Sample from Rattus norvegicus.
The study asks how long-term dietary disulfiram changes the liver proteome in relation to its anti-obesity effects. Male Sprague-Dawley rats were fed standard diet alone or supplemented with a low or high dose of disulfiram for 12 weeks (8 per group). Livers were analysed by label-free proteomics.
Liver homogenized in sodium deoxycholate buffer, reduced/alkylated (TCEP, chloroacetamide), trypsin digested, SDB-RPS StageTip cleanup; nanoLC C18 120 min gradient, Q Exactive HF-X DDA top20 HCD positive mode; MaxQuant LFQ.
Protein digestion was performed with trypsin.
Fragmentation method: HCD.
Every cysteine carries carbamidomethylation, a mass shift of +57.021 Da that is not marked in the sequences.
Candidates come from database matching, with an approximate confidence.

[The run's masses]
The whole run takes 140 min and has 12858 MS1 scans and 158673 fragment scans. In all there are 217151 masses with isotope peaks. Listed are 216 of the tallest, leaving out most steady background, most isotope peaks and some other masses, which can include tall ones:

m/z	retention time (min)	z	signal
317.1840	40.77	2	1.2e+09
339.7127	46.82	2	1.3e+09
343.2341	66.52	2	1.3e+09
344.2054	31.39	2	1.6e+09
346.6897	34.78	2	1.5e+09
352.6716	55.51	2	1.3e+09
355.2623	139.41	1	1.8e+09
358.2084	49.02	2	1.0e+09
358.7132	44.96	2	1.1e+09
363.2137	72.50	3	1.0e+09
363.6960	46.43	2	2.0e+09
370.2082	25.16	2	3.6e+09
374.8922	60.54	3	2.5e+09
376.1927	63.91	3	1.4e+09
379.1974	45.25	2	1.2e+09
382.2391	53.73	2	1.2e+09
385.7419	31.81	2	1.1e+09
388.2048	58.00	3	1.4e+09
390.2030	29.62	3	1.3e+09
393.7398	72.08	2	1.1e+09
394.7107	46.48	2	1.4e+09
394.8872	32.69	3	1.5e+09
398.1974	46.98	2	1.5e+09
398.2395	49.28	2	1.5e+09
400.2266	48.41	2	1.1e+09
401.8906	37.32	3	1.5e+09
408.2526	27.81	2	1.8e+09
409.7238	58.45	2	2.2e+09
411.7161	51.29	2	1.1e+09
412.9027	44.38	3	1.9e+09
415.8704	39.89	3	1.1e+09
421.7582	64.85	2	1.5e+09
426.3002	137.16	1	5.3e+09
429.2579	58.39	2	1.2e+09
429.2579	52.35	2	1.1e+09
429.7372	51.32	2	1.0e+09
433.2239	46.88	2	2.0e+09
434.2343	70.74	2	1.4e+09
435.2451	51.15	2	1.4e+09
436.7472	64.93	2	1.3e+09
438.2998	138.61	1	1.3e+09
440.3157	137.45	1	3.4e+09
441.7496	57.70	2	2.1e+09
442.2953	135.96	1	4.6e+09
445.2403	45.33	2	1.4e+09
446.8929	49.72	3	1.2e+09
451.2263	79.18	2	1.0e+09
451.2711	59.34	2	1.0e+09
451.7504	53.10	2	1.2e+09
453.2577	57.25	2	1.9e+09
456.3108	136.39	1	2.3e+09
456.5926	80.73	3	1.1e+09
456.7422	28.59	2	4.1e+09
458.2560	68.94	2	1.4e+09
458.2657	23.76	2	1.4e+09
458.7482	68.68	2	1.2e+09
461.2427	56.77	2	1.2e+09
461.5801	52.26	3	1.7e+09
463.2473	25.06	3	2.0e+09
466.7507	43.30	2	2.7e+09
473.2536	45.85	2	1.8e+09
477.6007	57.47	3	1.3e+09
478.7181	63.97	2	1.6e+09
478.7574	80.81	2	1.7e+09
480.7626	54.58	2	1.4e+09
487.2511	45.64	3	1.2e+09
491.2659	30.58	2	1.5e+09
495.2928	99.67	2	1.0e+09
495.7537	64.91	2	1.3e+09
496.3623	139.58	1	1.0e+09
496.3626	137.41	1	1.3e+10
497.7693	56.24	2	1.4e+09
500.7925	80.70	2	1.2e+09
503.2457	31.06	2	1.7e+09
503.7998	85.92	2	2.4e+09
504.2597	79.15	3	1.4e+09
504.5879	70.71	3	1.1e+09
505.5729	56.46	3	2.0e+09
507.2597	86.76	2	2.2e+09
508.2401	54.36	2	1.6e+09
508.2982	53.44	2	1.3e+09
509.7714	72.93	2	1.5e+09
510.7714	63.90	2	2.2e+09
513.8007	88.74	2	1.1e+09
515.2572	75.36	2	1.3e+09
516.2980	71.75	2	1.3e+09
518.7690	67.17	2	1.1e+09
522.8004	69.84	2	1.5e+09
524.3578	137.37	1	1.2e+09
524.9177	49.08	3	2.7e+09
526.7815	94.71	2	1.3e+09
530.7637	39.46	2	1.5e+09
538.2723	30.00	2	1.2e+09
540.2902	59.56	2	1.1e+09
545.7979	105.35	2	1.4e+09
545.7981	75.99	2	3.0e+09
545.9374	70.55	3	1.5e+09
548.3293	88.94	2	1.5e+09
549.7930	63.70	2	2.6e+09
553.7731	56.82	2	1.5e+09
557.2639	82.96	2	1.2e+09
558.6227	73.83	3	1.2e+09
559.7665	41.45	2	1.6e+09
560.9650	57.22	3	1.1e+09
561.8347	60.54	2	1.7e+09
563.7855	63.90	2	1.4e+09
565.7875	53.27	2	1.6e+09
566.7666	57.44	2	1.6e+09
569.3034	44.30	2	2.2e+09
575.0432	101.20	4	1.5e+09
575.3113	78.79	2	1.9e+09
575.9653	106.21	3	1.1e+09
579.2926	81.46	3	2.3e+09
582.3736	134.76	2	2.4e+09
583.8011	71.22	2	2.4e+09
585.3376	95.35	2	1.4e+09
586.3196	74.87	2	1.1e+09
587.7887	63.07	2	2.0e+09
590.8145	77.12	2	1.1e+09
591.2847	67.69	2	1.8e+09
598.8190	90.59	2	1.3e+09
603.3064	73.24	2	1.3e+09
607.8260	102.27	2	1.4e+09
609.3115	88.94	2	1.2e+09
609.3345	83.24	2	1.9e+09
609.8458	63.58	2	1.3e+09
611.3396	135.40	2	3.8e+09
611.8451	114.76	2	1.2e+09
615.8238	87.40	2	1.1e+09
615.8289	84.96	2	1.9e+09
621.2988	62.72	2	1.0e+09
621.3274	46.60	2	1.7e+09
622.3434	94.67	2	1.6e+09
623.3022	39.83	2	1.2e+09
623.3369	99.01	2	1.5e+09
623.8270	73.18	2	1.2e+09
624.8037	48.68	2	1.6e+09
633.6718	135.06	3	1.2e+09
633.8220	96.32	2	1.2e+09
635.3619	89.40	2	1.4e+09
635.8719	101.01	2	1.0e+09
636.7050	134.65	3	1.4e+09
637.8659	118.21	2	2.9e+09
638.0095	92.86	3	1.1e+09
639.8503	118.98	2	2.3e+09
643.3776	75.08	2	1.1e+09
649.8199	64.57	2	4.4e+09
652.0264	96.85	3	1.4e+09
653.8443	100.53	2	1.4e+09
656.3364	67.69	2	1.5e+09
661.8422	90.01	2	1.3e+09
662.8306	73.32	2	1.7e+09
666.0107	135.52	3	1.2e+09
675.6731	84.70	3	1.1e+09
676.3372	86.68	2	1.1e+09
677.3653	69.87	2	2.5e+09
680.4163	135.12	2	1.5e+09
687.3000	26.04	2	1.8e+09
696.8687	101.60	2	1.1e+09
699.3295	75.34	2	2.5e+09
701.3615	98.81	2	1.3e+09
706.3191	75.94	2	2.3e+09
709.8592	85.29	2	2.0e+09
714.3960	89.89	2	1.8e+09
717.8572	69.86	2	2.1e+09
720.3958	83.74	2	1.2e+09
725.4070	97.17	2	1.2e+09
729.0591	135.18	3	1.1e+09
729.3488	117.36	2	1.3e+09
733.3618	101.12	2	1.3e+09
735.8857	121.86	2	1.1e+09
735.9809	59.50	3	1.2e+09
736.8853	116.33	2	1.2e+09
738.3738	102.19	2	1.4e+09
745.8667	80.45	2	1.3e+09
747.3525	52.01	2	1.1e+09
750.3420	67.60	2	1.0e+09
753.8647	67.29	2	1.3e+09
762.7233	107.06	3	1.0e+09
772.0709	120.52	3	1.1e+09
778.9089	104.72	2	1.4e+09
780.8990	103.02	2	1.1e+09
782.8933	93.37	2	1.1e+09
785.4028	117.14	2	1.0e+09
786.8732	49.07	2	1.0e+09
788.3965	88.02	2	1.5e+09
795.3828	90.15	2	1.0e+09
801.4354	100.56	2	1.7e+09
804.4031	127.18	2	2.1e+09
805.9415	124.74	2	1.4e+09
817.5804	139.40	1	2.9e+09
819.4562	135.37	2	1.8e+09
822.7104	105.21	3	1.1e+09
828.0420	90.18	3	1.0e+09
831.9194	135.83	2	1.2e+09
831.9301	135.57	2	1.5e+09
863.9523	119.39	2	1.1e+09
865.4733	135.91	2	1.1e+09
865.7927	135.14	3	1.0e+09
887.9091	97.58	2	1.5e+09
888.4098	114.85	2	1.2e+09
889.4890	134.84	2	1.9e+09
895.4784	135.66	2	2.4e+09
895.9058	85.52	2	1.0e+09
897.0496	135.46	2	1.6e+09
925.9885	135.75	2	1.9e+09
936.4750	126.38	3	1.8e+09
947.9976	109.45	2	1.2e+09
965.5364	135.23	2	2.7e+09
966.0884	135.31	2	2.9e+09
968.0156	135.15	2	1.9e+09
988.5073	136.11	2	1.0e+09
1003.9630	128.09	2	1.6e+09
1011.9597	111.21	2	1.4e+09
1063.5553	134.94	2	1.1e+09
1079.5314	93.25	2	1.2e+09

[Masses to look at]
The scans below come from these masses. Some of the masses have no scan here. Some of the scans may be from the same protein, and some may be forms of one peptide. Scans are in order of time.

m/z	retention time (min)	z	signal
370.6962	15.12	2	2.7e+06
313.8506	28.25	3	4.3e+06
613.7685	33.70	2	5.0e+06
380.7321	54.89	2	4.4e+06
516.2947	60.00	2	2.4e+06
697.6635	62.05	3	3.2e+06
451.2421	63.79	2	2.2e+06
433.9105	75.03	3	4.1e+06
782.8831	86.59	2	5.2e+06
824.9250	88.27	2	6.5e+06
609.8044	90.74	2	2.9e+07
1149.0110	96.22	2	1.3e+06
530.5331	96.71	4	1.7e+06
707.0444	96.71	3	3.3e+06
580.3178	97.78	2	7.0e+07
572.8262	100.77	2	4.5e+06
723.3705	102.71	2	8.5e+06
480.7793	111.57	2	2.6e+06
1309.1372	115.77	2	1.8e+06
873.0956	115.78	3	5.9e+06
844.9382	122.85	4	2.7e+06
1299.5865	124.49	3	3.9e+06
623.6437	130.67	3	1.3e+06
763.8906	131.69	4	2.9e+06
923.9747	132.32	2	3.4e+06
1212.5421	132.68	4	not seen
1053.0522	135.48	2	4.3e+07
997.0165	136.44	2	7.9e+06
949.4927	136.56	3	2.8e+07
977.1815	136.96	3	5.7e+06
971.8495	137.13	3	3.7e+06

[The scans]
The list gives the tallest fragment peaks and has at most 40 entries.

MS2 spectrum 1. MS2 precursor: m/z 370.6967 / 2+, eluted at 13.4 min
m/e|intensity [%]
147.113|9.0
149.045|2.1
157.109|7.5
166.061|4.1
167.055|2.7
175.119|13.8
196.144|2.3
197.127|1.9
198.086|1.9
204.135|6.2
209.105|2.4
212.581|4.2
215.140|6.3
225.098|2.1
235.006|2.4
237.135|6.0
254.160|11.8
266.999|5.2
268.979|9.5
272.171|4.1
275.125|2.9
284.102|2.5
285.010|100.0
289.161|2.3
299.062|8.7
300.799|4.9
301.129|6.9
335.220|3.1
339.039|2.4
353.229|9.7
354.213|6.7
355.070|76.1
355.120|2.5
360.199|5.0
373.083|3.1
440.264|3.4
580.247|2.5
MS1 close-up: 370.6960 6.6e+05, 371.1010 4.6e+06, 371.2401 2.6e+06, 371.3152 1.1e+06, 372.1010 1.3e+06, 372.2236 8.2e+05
ID: none found

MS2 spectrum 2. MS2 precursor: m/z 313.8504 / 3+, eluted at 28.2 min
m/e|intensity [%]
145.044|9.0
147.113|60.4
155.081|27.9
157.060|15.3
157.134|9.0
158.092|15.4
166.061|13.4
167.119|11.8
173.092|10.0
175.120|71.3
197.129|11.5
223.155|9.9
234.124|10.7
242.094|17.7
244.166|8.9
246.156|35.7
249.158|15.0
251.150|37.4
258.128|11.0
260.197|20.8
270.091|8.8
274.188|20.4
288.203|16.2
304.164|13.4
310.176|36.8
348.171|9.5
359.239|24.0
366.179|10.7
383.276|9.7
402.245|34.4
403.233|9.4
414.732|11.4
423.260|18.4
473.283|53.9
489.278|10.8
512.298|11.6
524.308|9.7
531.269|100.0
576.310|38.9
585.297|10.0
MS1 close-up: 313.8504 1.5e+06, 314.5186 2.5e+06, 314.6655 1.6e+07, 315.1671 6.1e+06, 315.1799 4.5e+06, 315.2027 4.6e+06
ID: LLHSSGAVR
Certainty: firm
Other possibilities: none found
What each peak is: 158.09 = y1-NH3 | 175.12 = y1 | 274.19 = y2 | 402.25 = y4 | 489.28 = y5 | 576.31 = y6

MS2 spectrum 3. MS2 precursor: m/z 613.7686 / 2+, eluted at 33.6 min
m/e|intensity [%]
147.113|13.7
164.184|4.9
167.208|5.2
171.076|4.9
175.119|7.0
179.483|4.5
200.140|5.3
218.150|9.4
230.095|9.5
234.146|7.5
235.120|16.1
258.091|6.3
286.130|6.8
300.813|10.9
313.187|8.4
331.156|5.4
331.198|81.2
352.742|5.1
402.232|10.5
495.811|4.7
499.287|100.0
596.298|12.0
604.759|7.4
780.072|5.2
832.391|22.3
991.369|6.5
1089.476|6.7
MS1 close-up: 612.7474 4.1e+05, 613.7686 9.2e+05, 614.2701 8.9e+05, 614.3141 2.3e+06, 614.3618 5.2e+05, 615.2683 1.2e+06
ID: HPCPLCDEAK
Certainty: firm
Other possibilities: none found
What each peak is: 147.11 = y1 | 200.14 = y2-H2O | 218.15 = y2 | 235.12 = b2 | 832.39 = y7 | 1089.48 = y9

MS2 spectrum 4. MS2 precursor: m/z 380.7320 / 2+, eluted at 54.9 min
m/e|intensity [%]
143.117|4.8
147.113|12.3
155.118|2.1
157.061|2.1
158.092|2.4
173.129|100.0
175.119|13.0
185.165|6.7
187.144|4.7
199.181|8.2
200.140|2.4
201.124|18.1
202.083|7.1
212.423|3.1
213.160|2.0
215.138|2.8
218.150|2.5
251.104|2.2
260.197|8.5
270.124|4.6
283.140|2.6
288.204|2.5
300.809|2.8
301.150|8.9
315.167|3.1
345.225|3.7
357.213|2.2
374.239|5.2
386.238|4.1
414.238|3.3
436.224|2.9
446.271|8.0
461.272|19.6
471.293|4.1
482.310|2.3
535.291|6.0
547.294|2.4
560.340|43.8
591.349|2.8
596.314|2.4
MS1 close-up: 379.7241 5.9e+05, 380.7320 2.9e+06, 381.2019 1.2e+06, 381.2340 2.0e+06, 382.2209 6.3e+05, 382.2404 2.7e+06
ID: SLVSNLK
Certainty: good
Other possibilities: none found
What each peak is: 147.11 = y1 | 173.13 = a2 | 185.17 = internal LV-CO | 201.12 = b2 | 202.08 = internal SN | 213.16 = internal LV | 260.20 = y2 | 283.14 = internal VSN-H2O | 301.15 = internal VSN | 315.17 = internal SNL | 357.21 = y3-NH3 | 374.24 = y3 | 461.27 = y4 | 560.34 = y5

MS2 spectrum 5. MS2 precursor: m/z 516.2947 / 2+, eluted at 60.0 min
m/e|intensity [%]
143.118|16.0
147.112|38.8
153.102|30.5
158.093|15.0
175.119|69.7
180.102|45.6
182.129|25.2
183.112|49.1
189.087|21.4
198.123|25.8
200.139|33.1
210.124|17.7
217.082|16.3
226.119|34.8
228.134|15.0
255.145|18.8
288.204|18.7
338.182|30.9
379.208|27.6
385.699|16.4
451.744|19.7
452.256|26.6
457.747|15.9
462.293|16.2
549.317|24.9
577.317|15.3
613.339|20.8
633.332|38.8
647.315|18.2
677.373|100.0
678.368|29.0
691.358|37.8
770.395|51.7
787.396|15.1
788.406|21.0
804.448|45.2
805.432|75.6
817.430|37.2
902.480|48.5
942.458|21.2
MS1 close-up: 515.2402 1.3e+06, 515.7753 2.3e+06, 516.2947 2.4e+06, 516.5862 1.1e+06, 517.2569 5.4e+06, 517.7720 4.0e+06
ID: QVLNDLTTK
Certainty: good
Other possibilities: none found
What each peak is: 147.11 = y1 | 200.14 = a2 | 210.12 = b2-H2O | 228.13 = b2 | 452.26 = y8++ | 462.29 = y4 | 577.32 = y5 | 691.36 = y6 | 804.45 = y7

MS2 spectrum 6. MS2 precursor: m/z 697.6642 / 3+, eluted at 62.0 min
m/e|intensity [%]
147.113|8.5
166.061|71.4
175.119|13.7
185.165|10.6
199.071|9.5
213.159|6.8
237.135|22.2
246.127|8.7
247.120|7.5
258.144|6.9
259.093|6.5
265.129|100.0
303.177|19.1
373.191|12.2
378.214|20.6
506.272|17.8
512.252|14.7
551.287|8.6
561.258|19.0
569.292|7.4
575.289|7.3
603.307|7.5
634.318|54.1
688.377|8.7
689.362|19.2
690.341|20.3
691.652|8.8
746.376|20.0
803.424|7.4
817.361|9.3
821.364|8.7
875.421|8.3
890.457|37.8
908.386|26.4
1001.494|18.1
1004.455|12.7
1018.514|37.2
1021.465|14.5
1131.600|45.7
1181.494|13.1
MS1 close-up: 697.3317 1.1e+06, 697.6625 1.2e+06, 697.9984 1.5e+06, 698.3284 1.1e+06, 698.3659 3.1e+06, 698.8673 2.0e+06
ID: ESLKELEEEEEGKEEQR
Certainty: firm
Other possibilities: none found
What each peak is: 175.12 = y1 | 199.07 = b2-H2O | 303.18 = y2 | 561.26 = y4 | 569.29 = b5-H2O | 689.36 = y5 | 691.65 = precursor-H2O+++ | 746.38 = y6 | 817.36 = y13++ | 821.36 = b14-H2O++ | 875.42 = y7 | 1004.46 = y8

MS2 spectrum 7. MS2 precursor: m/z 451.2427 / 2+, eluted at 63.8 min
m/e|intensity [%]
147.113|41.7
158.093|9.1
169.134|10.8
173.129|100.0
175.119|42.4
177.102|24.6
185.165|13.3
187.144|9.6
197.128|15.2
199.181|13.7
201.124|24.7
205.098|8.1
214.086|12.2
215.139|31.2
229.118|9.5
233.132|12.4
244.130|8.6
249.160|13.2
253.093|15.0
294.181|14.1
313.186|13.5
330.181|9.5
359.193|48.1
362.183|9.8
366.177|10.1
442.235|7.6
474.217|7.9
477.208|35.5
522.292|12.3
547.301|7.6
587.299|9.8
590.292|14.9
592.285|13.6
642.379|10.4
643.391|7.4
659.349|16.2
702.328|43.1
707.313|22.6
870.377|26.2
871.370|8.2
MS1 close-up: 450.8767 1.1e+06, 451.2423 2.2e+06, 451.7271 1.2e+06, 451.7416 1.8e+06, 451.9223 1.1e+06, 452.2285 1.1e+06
ID: ELHDLFK
Certainty: good
Other possibilities: none found
What each peak is: 147.11 = y1 | 215.14 = a2 | 294.18 = y2 | 330.18 = y5++ | 362.18 = b3-H2O | 366.18 = internal LHD | 442.24 = precursor-H2O++ | 477.21 = b4-H2O | 522.29 = y4 | 590.29 = b5-H2O | 659.35 = y5

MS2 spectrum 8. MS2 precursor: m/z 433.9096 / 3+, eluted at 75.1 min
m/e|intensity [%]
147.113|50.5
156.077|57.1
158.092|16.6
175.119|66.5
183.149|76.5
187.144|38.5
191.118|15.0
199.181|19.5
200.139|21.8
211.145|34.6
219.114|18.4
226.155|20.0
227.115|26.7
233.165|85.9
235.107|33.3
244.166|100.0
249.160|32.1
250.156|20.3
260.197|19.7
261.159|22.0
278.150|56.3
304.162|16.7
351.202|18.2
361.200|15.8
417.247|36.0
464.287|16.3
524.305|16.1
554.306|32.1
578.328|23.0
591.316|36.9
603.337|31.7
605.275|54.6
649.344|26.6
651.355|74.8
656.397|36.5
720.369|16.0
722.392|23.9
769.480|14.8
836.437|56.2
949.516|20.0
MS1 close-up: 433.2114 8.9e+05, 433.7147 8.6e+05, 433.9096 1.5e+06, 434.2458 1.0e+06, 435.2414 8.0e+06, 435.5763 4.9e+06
ID: unidentified

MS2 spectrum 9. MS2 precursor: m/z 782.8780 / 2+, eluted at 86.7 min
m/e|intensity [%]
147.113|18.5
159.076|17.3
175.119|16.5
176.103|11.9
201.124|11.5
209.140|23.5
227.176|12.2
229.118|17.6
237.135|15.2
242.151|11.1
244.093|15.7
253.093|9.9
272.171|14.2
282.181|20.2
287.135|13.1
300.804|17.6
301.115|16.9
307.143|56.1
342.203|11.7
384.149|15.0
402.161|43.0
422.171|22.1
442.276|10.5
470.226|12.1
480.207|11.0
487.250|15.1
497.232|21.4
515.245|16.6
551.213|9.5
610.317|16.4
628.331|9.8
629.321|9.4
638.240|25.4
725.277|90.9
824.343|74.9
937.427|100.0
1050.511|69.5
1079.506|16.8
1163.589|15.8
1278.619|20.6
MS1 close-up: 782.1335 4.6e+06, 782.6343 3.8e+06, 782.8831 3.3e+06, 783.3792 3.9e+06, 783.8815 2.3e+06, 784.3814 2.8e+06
ID: TGQDLLLVSSEDCK
Certainty: firm
Other possibilities: none found
What each peak is: 147.11 = y1 | 159.08 = b2 | 201.12 = internal DL-CO | 227.18 = internal LL | 229.12 = internal DL | 244.09 = internal QD | 287.14 = b3 | 301.12 = internal GQD | 307.14 = y2 | 342.20 = internal DLL | 384.15 = b4-H2O | 402.16 = b4 | 422.17 = y3 | 487.25 = a5 | 497.23 = b5-H2O | 515.25 = b5 | 551.21 = y4 | 610.32 = b6-H2O | 628.33 = b6 | 638.24 = y5 | 725.28 = y6 | 824.34 = y7 | 937.43 = y8 | 1050.51 = y9 | 1163.59 = y10 | 1278.62 = y11

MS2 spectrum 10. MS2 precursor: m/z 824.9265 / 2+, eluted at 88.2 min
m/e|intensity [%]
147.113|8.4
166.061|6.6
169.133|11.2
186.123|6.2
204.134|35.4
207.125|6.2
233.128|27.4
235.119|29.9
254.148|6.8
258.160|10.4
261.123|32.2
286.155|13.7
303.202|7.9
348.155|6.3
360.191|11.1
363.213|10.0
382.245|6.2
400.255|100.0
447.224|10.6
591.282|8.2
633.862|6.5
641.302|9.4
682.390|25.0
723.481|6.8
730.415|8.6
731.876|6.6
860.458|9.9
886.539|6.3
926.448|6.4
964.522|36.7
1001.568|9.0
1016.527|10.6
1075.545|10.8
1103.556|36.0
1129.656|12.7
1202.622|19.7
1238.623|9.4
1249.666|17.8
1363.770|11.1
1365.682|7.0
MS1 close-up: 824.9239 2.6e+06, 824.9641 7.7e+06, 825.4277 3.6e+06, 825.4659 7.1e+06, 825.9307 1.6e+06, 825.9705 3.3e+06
ID: VSPYVSGEIQEAEIK
Certainty: good
Other possibilities: none found
What each peak is: 147.11 = y1 | 447.22 = b4 | 731.88 = y13++ | 1016.53 = y9 | 1103.56 = y10 | 1202.62 = y11 | 1365.68 = y12
Probably mixed in: VWPHKDYPLIPVGK, 2+, precursor 824.97. Ions: 204.13 = y2 | 286.16 = b2 | 303.20 = y3 | 400.26 = y4 | 723.48 = y7 | 886.54 = y8 | 926.45 = b7 | 1001.57 = y9 | 1129.66 = y10 | 1249.67 = b10 | 1363.77 = y12

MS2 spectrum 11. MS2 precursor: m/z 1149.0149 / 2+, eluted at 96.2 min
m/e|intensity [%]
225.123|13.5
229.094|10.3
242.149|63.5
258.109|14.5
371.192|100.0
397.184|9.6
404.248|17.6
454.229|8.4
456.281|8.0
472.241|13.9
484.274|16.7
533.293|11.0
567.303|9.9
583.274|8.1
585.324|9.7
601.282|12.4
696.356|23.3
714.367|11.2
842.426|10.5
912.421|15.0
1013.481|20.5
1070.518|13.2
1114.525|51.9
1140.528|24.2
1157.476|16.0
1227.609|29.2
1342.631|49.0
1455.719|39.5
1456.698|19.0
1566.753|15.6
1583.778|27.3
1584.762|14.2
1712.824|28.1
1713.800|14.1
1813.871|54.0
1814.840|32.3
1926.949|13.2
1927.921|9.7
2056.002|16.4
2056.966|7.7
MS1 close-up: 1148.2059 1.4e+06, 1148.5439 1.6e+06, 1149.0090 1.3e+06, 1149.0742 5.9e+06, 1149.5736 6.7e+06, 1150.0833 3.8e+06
ID: AVLTCSEHDGSPPSEYSWFK
Certainty: tentative
Other possibilities: none found
What each peak is: 567.30 = y4 | 1140.53 = y9 | 1157.48 = b11
Probably mixed in: IQEITEQLDITTSEYEKEK, 2+, precursor 1149.08. Ions: 242.15 = b2 | 371.19 = b3 | 404.25 = y3 | 484.27 = b4 | 533.29 = y4 | 585.32 = b5 | 696.36 = y5 | 714.37 = b6 | 842.43 = b7 | 1013.48 = y8 | 1114.53 = y9 | 1227.61 = y10 | 1342.63 = y11 | 1455.72 = y12 | 1583.78 = y13 | 1712.82 = y14 | 1813.87 = y15 | 1926.95 = y16 | 2056.00 = y17

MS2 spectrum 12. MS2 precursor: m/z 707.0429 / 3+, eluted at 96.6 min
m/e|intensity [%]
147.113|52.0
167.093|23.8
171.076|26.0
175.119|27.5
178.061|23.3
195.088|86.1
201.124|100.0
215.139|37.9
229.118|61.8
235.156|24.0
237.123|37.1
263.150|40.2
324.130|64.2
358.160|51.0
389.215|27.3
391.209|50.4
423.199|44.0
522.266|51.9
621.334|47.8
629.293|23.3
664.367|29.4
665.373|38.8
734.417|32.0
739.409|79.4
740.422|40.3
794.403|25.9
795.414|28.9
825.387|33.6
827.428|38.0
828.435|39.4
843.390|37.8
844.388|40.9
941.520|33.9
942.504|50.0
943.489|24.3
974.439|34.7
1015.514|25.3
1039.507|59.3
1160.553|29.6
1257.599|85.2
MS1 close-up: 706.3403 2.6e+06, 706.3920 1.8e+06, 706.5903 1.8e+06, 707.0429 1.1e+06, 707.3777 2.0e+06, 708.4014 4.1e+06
ID: GHEVVVLKPSVSFSYEVDK
Certainty: firm
Other possibilities: none found
What each peak is: 147.11 = y1 | 167.09 = a2 | 195.09 = b2 | 324.13 = b3 | 423.20 = b4 | 522.27 = b5 | 621.33 = b6 | 734.42 = b7 | 974.44 = y8 | 1160.55 = y10 | 1257.60 = y11

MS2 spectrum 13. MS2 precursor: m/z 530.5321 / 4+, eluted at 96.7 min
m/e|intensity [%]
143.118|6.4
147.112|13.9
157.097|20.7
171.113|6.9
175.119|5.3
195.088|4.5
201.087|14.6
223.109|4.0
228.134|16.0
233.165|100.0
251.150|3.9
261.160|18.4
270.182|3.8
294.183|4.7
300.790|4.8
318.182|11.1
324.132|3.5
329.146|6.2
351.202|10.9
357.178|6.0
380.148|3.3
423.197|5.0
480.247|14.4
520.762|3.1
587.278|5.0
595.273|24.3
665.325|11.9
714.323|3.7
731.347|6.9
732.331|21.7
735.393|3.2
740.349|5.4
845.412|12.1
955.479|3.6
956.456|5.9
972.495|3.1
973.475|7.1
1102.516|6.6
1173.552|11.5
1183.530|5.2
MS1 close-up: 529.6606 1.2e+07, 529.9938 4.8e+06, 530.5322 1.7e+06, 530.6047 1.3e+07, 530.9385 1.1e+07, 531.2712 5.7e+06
Same neutral mass as scan 12, in a different charge state and at about the same time. Shared peaks include scan 12's b2, b3, b4 and y1.
ID: GHEVVVLKPSVSFSYEVDK
Certainty: good
Other possibilities: none found
What each peak is: 147.11 = y1 | 195.09 = b2 | 324.13 = b3 | 423.20 = b4 | 740.35 = y6

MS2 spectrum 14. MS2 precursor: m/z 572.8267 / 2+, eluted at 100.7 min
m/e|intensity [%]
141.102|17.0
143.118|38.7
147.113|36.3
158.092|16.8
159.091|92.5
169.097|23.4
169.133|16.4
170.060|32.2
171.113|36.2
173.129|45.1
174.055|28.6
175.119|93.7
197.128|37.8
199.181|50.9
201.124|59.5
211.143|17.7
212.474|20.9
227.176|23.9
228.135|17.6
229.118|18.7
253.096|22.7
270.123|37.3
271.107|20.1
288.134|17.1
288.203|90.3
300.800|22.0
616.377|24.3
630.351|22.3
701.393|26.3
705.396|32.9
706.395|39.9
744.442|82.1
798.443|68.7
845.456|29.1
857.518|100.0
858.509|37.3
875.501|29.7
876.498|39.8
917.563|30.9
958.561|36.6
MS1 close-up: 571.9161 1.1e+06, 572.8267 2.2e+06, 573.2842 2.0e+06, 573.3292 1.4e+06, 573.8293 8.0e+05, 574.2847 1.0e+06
ID: WTLGATQVLR
Certainty: firm
Other possibilities: none found
What each peak is: 158.09 = y1-NH3 | 159.09 = imm(W) | 175.12 = y1 | 270.12 = b2-H2O | 288.13 = b2 | 288.20 = y2 | 616.38 = y5 | 744.44 = y7 | 857.52 = y8 | 958.56 = y9

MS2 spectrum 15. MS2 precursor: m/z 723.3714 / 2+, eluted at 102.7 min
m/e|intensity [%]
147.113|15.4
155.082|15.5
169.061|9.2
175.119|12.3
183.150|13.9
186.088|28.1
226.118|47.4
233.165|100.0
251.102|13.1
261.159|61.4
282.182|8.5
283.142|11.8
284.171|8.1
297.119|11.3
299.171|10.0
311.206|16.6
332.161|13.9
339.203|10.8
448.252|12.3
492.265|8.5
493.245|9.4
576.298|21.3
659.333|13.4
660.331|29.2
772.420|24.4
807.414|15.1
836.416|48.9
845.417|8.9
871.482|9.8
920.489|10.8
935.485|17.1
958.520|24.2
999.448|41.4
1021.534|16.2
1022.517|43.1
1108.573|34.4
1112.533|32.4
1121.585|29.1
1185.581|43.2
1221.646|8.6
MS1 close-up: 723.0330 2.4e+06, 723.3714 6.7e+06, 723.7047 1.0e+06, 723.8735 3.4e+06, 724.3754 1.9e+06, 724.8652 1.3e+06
ID: LFYSVLM[Oxidation]SNVEK
Certainty: firm
Other possibilities: none found
What each peak is: 147.11 = y1 | 233.17 = a2 | 261.16 = b2 | 493.25 = b4-H2O | 576.30 = y5 | 659.33 = y6-CH4SO | 772.42 = y7-CH4SO | 836.42 = y7 | 871.48 = y8-CH4SO | 935.49 = y8 | 958.52 = y9-CH4SO | 1022.52 = y9 | 1121.59 = y10-CH4SO | 1185.58 = y10

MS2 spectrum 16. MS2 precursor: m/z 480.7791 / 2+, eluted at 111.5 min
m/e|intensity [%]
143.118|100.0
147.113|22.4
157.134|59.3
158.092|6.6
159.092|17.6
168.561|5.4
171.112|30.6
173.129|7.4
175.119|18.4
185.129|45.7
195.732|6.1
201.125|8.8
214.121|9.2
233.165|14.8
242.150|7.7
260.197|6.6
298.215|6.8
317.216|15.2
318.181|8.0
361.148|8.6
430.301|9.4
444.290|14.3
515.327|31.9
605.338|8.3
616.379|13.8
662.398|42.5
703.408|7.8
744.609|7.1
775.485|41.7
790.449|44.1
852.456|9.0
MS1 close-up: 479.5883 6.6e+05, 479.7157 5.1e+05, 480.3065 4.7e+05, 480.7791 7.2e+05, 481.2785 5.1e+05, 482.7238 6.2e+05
ID: GLSSWLGLK
Certainty: firm
Other possibilities: none found
What each peak is: 143.12 = a2 | 147.11 = y1 | 159.09 = imm(W) | 171.11 = b2 | 173.13 = internal LS-CO | 201.13 = internal LS | 260.20 = y2 | 317.22 = y3 | 361.15 = internal SSW | 430.30 = y4 | 616.38 = y5 | 703.41 = y6 | 790.45 = y7

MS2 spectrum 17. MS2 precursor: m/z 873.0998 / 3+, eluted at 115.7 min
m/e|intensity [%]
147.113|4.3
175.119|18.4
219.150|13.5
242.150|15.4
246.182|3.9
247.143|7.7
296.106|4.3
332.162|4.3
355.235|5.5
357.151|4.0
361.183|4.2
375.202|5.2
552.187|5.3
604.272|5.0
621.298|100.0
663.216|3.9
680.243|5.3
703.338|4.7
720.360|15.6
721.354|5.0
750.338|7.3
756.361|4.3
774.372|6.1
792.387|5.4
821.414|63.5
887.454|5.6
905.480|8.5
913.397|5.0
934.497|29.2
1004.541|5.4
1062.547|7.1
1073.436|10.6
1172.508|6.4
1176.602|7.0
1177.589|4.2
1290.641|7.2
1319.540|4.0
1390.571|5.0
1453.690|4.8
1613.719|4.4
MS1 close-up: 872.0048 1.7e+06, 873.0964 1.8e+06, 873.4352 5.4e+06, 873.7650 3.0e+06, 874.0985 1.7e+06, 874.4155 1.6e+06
ID: FVQGSTTALVCYNNQITVPYADR
Certainty: firm
Other possibilities: none found
What each peak is: 175.12 = y1 | 219.15 = a2 | 242.15 = internal QI | 247.14 = b2 | 332.16 = internal PYA | 357.15 = internal NNQ | 361.18 = y3 | 375.20 = b3 | 552.19 = internal CYNN | 604.27 = y5-NH3 | 621.30 = y5 | 703.34 = b7-H2O | 720.36 = y6 | 721.35 = b7 | 774.37 = b8-H2O | 792.39 = b8 | 821.41 = y7 | 887.45 = b9-H2O | 905.48 = b9 | 934.50 = y8 | 1004.54 = b10 | 1062.55 = y9 | 1176.60 = y10 | 1290.64 = y11

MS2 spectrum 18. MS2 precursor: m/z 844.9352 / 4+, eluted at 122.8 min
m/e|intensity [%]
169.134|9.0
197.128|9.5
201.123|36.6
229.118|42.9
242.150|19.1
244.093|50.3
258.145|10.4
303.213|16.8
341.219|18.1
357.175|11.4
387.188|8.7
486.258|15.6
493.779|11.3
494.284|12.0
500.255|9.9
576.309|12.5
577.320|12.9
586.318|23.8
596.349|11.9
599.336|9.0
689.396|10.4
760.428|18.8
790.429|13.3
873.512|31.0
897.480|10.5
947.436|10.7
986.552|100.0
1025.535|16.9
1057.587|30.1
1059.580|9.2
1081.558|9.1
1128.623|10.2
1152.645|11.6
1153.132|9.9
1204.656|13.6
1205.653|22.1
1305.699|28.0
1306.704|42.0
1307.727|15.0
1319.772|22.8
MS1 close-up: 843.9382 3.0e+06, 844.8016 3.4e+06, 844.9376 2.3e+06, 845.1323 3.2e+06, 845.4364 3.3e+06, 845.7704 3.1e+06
ID: KSEAAVPPWVESHDEETIQQQILALSADKR with an M+1 precursor
Certainty: tentative
Other possibilities: none found
What each peak is: 303.21 = y2 | 576.31 = y5 | 586.32 = b6 | 689.40 = y6 | 760.43 = y7 | 873.51 = y8

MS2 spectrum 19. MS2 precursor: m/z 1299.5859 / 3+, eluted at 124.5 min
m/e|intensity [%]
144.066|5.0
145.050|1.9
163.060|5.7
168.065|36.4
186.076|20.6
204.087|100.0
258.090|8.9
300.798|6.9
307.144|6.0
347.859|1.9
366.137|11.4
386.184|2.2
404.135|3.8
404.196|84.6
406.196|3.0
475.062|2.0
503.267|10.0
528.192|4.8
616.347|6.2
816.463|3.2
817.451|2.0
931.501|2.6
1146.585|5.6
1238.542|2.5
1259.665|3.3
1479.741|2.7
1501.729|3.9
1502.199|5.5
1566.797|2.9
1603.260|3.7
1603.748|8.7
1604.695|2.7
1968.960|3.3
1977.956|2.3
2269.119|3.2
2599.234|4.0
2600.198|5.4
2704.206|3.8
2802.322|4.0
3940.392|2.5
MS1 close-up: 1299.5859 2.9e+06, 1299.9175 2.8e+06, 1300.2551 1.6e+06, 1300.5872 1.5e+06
ID: unidentified

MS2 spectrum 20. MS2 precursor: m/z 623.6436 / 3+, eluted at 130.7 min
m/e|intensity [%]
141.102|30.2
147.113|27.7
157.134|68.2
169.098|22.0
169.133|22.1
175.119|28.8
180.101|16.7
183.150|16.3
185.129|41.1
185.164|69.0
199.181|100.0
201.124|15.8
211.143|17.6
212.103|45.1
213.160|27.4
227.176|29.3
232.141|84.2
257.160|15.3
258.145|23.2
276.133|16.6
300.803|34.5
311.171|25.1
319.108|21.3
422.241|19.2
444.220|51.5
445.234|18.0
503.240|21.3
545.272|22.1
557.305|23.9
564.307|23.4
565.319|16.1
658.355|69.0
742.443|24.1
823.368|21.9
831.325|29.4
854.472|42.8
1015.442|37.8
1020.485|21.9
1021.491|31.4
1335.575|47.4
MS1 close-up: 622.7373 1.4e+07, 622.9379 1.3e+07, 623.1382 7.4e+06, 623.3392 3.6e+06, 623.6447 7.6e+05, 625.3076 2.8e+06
ID: AIFASGSPFDPVTLPDGR and a sodium ion in place of a proton (+21.982 Da), position not fixed by the fragments
Certainty: tentative
Other possibilities: none found
What each peak is: 157.13 = a2 | 175.12 = y1 | 185.13 = b2 | 232.14 = y2 | 444.22 = y4 | 557.31 = y5 | 658.36 = y6 | 854.47 = y8

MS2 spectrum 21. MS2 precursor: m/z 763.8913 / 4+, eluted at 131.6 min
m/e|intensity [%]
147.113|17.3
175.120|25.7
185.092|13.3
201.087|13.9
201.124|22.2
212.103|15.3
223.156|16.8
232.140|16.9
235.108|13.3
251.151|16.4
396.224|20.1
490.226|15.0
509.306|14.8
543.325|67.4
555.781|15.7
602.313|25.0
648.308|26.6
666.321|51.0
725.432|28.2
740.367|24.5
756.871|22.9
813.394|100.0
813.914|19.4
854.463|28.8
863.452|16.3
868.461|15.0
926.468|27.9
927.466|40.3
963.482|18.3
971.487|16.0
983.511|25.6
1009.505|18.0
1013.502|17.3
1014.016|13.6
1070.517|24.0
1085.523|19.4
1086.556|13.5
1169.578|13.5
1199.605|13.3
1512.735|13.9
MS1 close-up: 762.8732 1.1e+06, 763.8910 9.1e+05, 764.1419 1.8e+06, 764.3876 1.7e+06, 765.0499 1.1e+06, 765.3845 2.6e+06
ID: HINDSVFLTTAEVISQQVSDKHLEEGR
Certainty: firm
Other possibilities: none found
What each peak is: 175.12 = y1 | 201.09 = internal AE | 201.12 = internal IS | 223.16 = a2 | 232.14 = y2 | 251.15 = b2 | 490.23 = y4 | 555.78 = b10-H2O++ | 648.31 = b6-H2O | 666.32 = b6 | 740.37 = y6 | 756.87 = y13++ | 813.39 = b7 | 868.46 = y7 | 926.47 = b8 | 927.47 = y16++ | 983.51 = b18-NH3++ | 1009.51 = b9-H2O | 1013.50 = y18++ | 1070.52 = y9 | 1169.58 = y10 | 1199.61 = b11 | 1512.74 = y13

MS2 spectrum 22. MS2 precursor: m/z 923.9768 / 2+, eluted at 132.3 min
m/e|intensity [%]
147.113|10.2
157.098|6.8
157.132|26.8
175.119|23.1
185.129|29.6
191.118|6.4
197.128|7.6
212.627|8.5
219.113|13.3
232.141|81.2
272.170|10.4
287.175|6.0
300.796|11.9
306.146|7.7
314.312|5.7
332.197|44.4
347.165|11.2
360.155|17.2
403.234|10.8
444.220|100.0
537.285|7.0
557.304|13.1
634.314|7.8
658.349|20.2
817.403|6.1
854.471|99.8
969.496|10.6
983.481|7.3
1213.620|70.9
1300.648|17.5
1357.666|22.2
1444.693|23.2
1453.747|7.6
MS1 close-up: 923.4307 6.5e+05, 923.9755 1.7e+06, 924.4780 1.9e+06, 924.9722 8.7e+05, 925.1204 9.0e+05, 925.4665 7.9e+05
ID: AIFASGSPFDPVTLPDGR
Certainty: good
Other possibilities: none found
What each peak is: 157.13 = a2 | 175.12 = y1 | 185.13 = b2 | 191.12 = internal FA-CO | 197.13 = internal PV | 219.11 = internal FA | 232.14 = y2 | 306.15 = internal FAS | 332.20 = b3 | 347.17 = y3 | 360.16 = internal PFD | 403.23 = b4 | 444.22 = y4 | 557.30 = y5 | 634.31 = b7 | 658.35 = y6 | 854.47 = y8 | 969.50 = y9 | 1213.62 = y11 | 1300.65 = y12 | 1357.67 = y13 | 1444.69 = y14

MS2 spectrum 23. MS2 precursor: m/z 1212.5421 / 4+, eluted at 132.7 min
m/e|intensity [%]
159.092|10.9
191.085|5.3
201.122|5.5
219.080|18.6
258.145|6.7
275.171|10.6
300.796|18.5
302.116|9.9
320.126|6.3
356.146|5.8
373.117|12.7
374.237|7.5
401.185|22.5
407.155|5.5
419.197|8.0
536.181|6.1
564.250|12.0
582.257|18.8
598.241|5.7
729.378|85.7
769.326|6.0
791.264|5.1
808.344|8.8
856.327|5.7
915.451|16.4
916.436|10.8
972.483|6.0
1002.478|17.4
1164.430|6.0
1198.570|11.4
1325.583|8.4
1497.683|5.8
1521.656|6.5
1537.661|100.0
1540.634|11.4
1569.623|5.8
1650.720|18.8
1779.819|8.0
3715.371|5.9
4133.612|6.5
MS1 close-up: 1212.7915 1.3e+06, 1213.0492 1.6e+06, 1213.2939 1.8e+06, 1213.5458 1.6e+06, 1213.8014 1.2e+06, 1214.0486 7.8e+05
ID: M[Oxidation]ATVYPEPQNKEEFVSSQMYSTNYDQILPDCYSWPEEVQK
Certainty: good
Other possibilities: none found
What each peak is: 159.09 = imm(W) | 191.09 = a2 | 201.12 = internal TV | 219.08 = b2 | 258.15 = y2-NH3 | 275.17 = y2 | 302.12 = b3-H2O | 320.13 = b3 | 356.15 = internal PEE | 373.12 = internal PDC | 374.24 = y3 | 401.19 = b4-H2O | 407.16 = internal YDQ | 419.20 = b4 | 536.18 = internal PDCY | 564.25 = b5-H2O | 582.26 = b5 | 729.38 = y6 | 769.33 = y12++ | 808.34 = b7 | 915.45 = y7 | 1002.48 = y8 | 1325.58 = y10 | 1537.66 = y12 | 1650.72 = y13 | 1779.82 = b15

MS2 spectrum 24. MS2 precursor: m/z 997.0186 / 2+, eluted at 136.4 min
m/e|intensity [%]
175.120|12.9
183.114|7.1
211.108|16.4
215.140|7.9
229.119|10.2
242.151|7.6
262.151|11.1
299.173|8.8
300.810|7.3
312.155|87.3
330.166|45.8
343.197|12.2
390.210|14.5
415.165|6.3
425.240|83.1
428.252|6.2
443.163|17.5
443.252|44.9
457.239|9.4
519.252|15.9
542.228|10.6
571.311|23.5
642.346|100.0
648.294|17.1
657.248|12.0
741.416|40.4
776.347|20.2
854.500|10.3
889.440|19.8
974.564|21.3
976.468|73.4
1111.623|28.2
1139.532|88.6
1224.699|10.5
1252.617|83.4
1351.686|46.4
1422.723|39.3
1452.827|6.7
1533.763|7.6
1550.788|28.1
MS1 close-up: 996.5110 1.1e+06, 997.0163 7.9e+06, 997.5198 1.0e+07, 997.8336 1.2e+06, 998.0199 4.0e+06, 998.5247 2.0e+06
ID: [Acetyl]-SVTLQAVLYSLQEEQSR
Certainty: firm
Other possibilities: none found
What each peak is: 175.12 = y1 | 211.11 = b2-H2O | 215.14 = internal TL | 229.12 = b2 | 242.15 = internal LQ | 262.15 = y2 | 299.17 = internal QAV | 312.16 = b3-H2O | 330.17 = b3 | 343.20 = internal TLQ | 390.21 = y3 | 425.24 = b4-H2O | 443.25 = b4 | 519.25 = y4 | 571.31 = b5 | 642.35 = b6 | 648.29 = y5 | 741.42 = b7 | 776.35 = y6 | 854.50 = b8 | 889.44 = y7 | 976.47 = y8 | 1139.53 = y9 | 1252.62 = y10 | 1351.69 = y11 | 1422.72 = y12 | 1533.76 = y13-NH3 | 1550.79 = y13

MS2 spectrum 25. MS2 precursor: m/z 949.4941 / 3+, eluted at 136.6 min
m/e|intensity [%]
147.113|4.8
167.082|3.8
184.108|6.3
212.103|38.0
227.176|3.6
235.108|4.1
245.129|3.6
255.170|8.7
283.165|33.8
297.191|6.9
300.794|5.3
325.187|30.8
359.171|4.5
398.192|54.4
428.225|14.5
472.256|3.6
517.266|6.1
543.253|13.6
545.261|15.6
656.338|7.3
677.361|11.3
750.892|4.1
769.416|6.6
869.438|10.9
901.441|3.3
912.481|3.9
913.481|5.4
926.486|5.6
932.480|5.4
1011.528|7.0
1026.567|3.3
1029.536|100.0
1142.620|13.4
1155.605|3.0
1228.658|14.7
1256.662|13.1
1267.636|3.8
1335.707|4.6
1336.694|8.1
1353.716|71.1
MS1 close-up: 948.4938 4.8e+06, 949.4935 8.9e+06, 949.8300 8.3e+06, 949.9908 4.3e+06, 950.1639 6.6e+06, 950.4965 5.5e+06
ID: LQNSGFDVILADPFTPCGDLLAEILK
Certainty: tentative
Other possibilities: none found
What each peak is: 147.11 = y1 | 1228.66 = y11

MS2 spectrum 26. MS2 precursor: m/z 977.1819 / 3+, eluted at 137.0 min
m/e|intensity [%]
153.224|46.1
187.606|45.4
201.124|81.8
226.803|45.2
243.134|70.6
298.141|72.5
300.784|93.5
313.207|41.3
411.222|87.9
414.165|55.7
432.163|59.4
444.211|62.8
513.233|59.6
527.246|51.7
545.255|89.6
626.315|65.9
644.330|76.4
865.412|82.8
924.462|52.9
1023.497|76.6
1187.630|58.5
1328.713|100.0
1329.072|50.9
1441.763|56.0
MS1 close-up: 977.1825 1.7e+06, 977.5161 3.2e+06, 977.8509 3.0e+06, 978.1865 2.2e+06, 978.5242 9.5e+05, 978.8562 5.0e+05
ID: LSDQTVLFQGAGEAALGIAHLIVM[Oxidation]AMEK
Certainty: speculative
Other possibilities: LSDQTVLFQGAGEAALGIAHLIVMAM[Oxidation]EK [speculative]
Positional isomers that this scan does not fully resolve.
What each peak is for the first candidate: 201.12 = b2 | 298.14 = b3-H2O | 444.21 = b4 | 527.25 = b5-H2O | 545.26 = b5 | 626.32 = b6-H2O | 644.33 = b6 | 1328.71 = y12

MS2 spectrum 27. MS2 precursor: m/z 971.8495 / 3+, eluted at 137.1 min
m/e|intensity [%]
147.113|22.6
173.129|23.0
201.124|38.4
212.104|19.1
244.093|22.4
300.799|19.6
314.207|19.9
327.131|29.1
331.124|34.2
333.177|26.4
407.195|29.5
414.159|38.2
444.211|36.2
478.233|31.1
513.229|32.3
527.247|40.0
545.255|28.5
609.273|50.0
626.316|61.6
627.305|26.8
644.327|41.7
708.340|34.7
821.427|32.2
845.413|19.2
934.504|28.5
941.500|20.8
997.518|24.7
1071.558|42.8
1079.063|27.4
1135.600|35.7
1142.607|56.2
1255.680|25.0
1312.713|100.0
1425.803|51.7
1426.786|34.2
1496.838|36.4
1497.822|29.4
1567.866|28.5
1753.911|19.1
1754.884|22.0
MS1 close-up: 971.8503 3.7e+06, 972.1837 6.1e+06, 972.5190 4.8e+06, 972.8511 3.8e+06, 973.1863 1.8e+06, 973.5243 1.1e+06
ID: LSDQTVLFQGAGEAALGIAHLIVMAMEK
Certainty: firm
Other possibilities: none found
What each peak is: 147.11 = y1 | 173.13 = a2 | 201.12 = b2 | 244.09 = internal DQ | 314.21 = internal TVL | 331.12 = internal SDQ | 407.20 = y3 | 444.21 = b4 | 478.23 = y4 | 527.25 = b5-H2O | 545.26 = b5 | 609.27 = y5 | 626.32 = b6-H2O | 627.31 = b6-NH3 | 644.33 = b6 | 708.34 = y6 | 821.43 = y7 | 934.50 = y8 | 941.50 = y19++ | 1071.56 = y9 | 1079.06 = y21++ | 1135.60 = y22++ | 1142.61 = y10 | 1255.68 = y11 | 1312.71 = y12 | 1425.80 = y13 | 1496.84 = y14 | 1567.87 = y15 | 1754.88 = b18-NH3

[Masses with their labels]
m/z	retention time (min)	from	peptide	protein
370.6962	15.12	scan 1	unlabelled	-
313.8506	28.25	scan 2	LLHSSGAVR	Fam234a
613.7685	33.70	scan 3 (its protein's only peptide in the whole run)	HPCPLCDEAK	C18h5orf63 (rests on one peptide)
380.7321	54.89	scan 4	SLVSNLK	Ifi35
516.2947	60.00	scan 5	QVLNDLTTK	Ufsp2
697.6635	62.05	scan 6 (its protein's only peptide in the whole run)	ESLKELEEEEEGKEEQR	Pdcl3 (rests on one peptide)
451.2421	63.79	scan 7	ELHDLFK	Ufsp2
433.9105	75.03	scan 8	unlabelled	-
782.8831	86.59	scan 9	TGQDLLLVSSEDCK	Fam234a
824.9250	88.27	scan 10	VSPYVSGEIQEAEIK	Ifi35
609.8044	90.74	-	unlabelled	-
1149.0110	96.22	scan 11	AVLTCSEHDGSPPSEYSWFK (uncertain)	F11r, if the peptide is right
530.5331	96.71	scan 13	GHEVVVLKPSVSFSYEVDK	Ugt2b34l1
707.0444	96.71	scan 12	GHEVVVLKPSVSFSYEVDK	Ugt2b34l1
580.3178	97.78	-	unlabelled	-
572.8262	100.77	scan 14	WTLGATQVLR	Fam234a
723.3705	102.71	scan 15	LFYSVLM[Oxidation]SNVEK	Me1
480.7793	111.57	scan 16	GLSSWLGLK	Syap1
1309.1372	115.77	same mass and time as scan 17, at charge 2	FVQGSTTALVCYNNQITVPYADR	F11r
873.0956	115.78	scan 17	FVQGSTTALVCYNNQITVPYADR	F11r
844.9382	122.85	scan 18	KSEAAVPPWVESHDEETIQQQILALSADKR with an M+1 precursor (uncertain)	Syap1, if the peptide is right
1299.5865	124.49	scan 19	unlabelled	-
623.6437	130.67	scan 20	AIFASGSPFDPVTLPDGR + a sodium ion in place of a proton (+21.982 Da) (site open) (only a guess)	Me1, if the peptide is right
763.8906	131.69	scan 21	HINDSVFLTTAEVISQQVSDKHLEEGR	Me1
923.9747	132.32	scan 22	AIFASGSPFDPVTLPDGR	Me1
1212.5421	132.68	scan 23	M[Oxidation]ATVYPEPQNKEEFVSSQMYSTNYDQILPDCYSWPEEVQK	Me1
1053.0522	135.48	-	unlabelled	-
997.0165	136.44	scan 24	[Acetyl]-SVTLQAVLYSLQEEQSR	Ifi35
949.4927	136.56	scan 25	LQNSGFDVILADPFTPCGDLLAEILK (uncertain)	Ugt2b34l1, if the peptide is right
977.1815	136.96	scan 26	LSDQTVLFQGAGEAALGIAHLIVM[Oxidation]AMEK (only a guess)	Me1, if the peptide is right
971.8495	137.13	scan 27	LSDQTVLFQGAGEAALGIAHLIVMAMEK	Me1

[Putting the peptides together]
- Scans 2, 9 and 14: 3 peptides of Protein FAM234A (Fam234a, Q5M7W6). These scans cover residues 321-329, 338-351 and 362-371 of its 552 residues.
- Scans 4, 10 and 24: 3 peptides of Interferon-induced protein 35 (Ifi35, F7FJL7). These scans cover residues 2-18, 65-71 and 211-225 of its 286 residues.
- Scans 5 and 7: 2 peptides of Ufm1-specific protease 2 (Ufsp2, Q5XIB4). These scans cover residues 31-39 and 221-227 of its 461 residues.
- Scans 15, 21, 22, 23 and 27: 5 peptides of NADP-dependent malic enzyme (Me1, P13697). These scans cover residues 85-96, 292-319, 428-445, 472-498 and 526-565 of its 572 residues. Scans 20 and 26 may belong here too.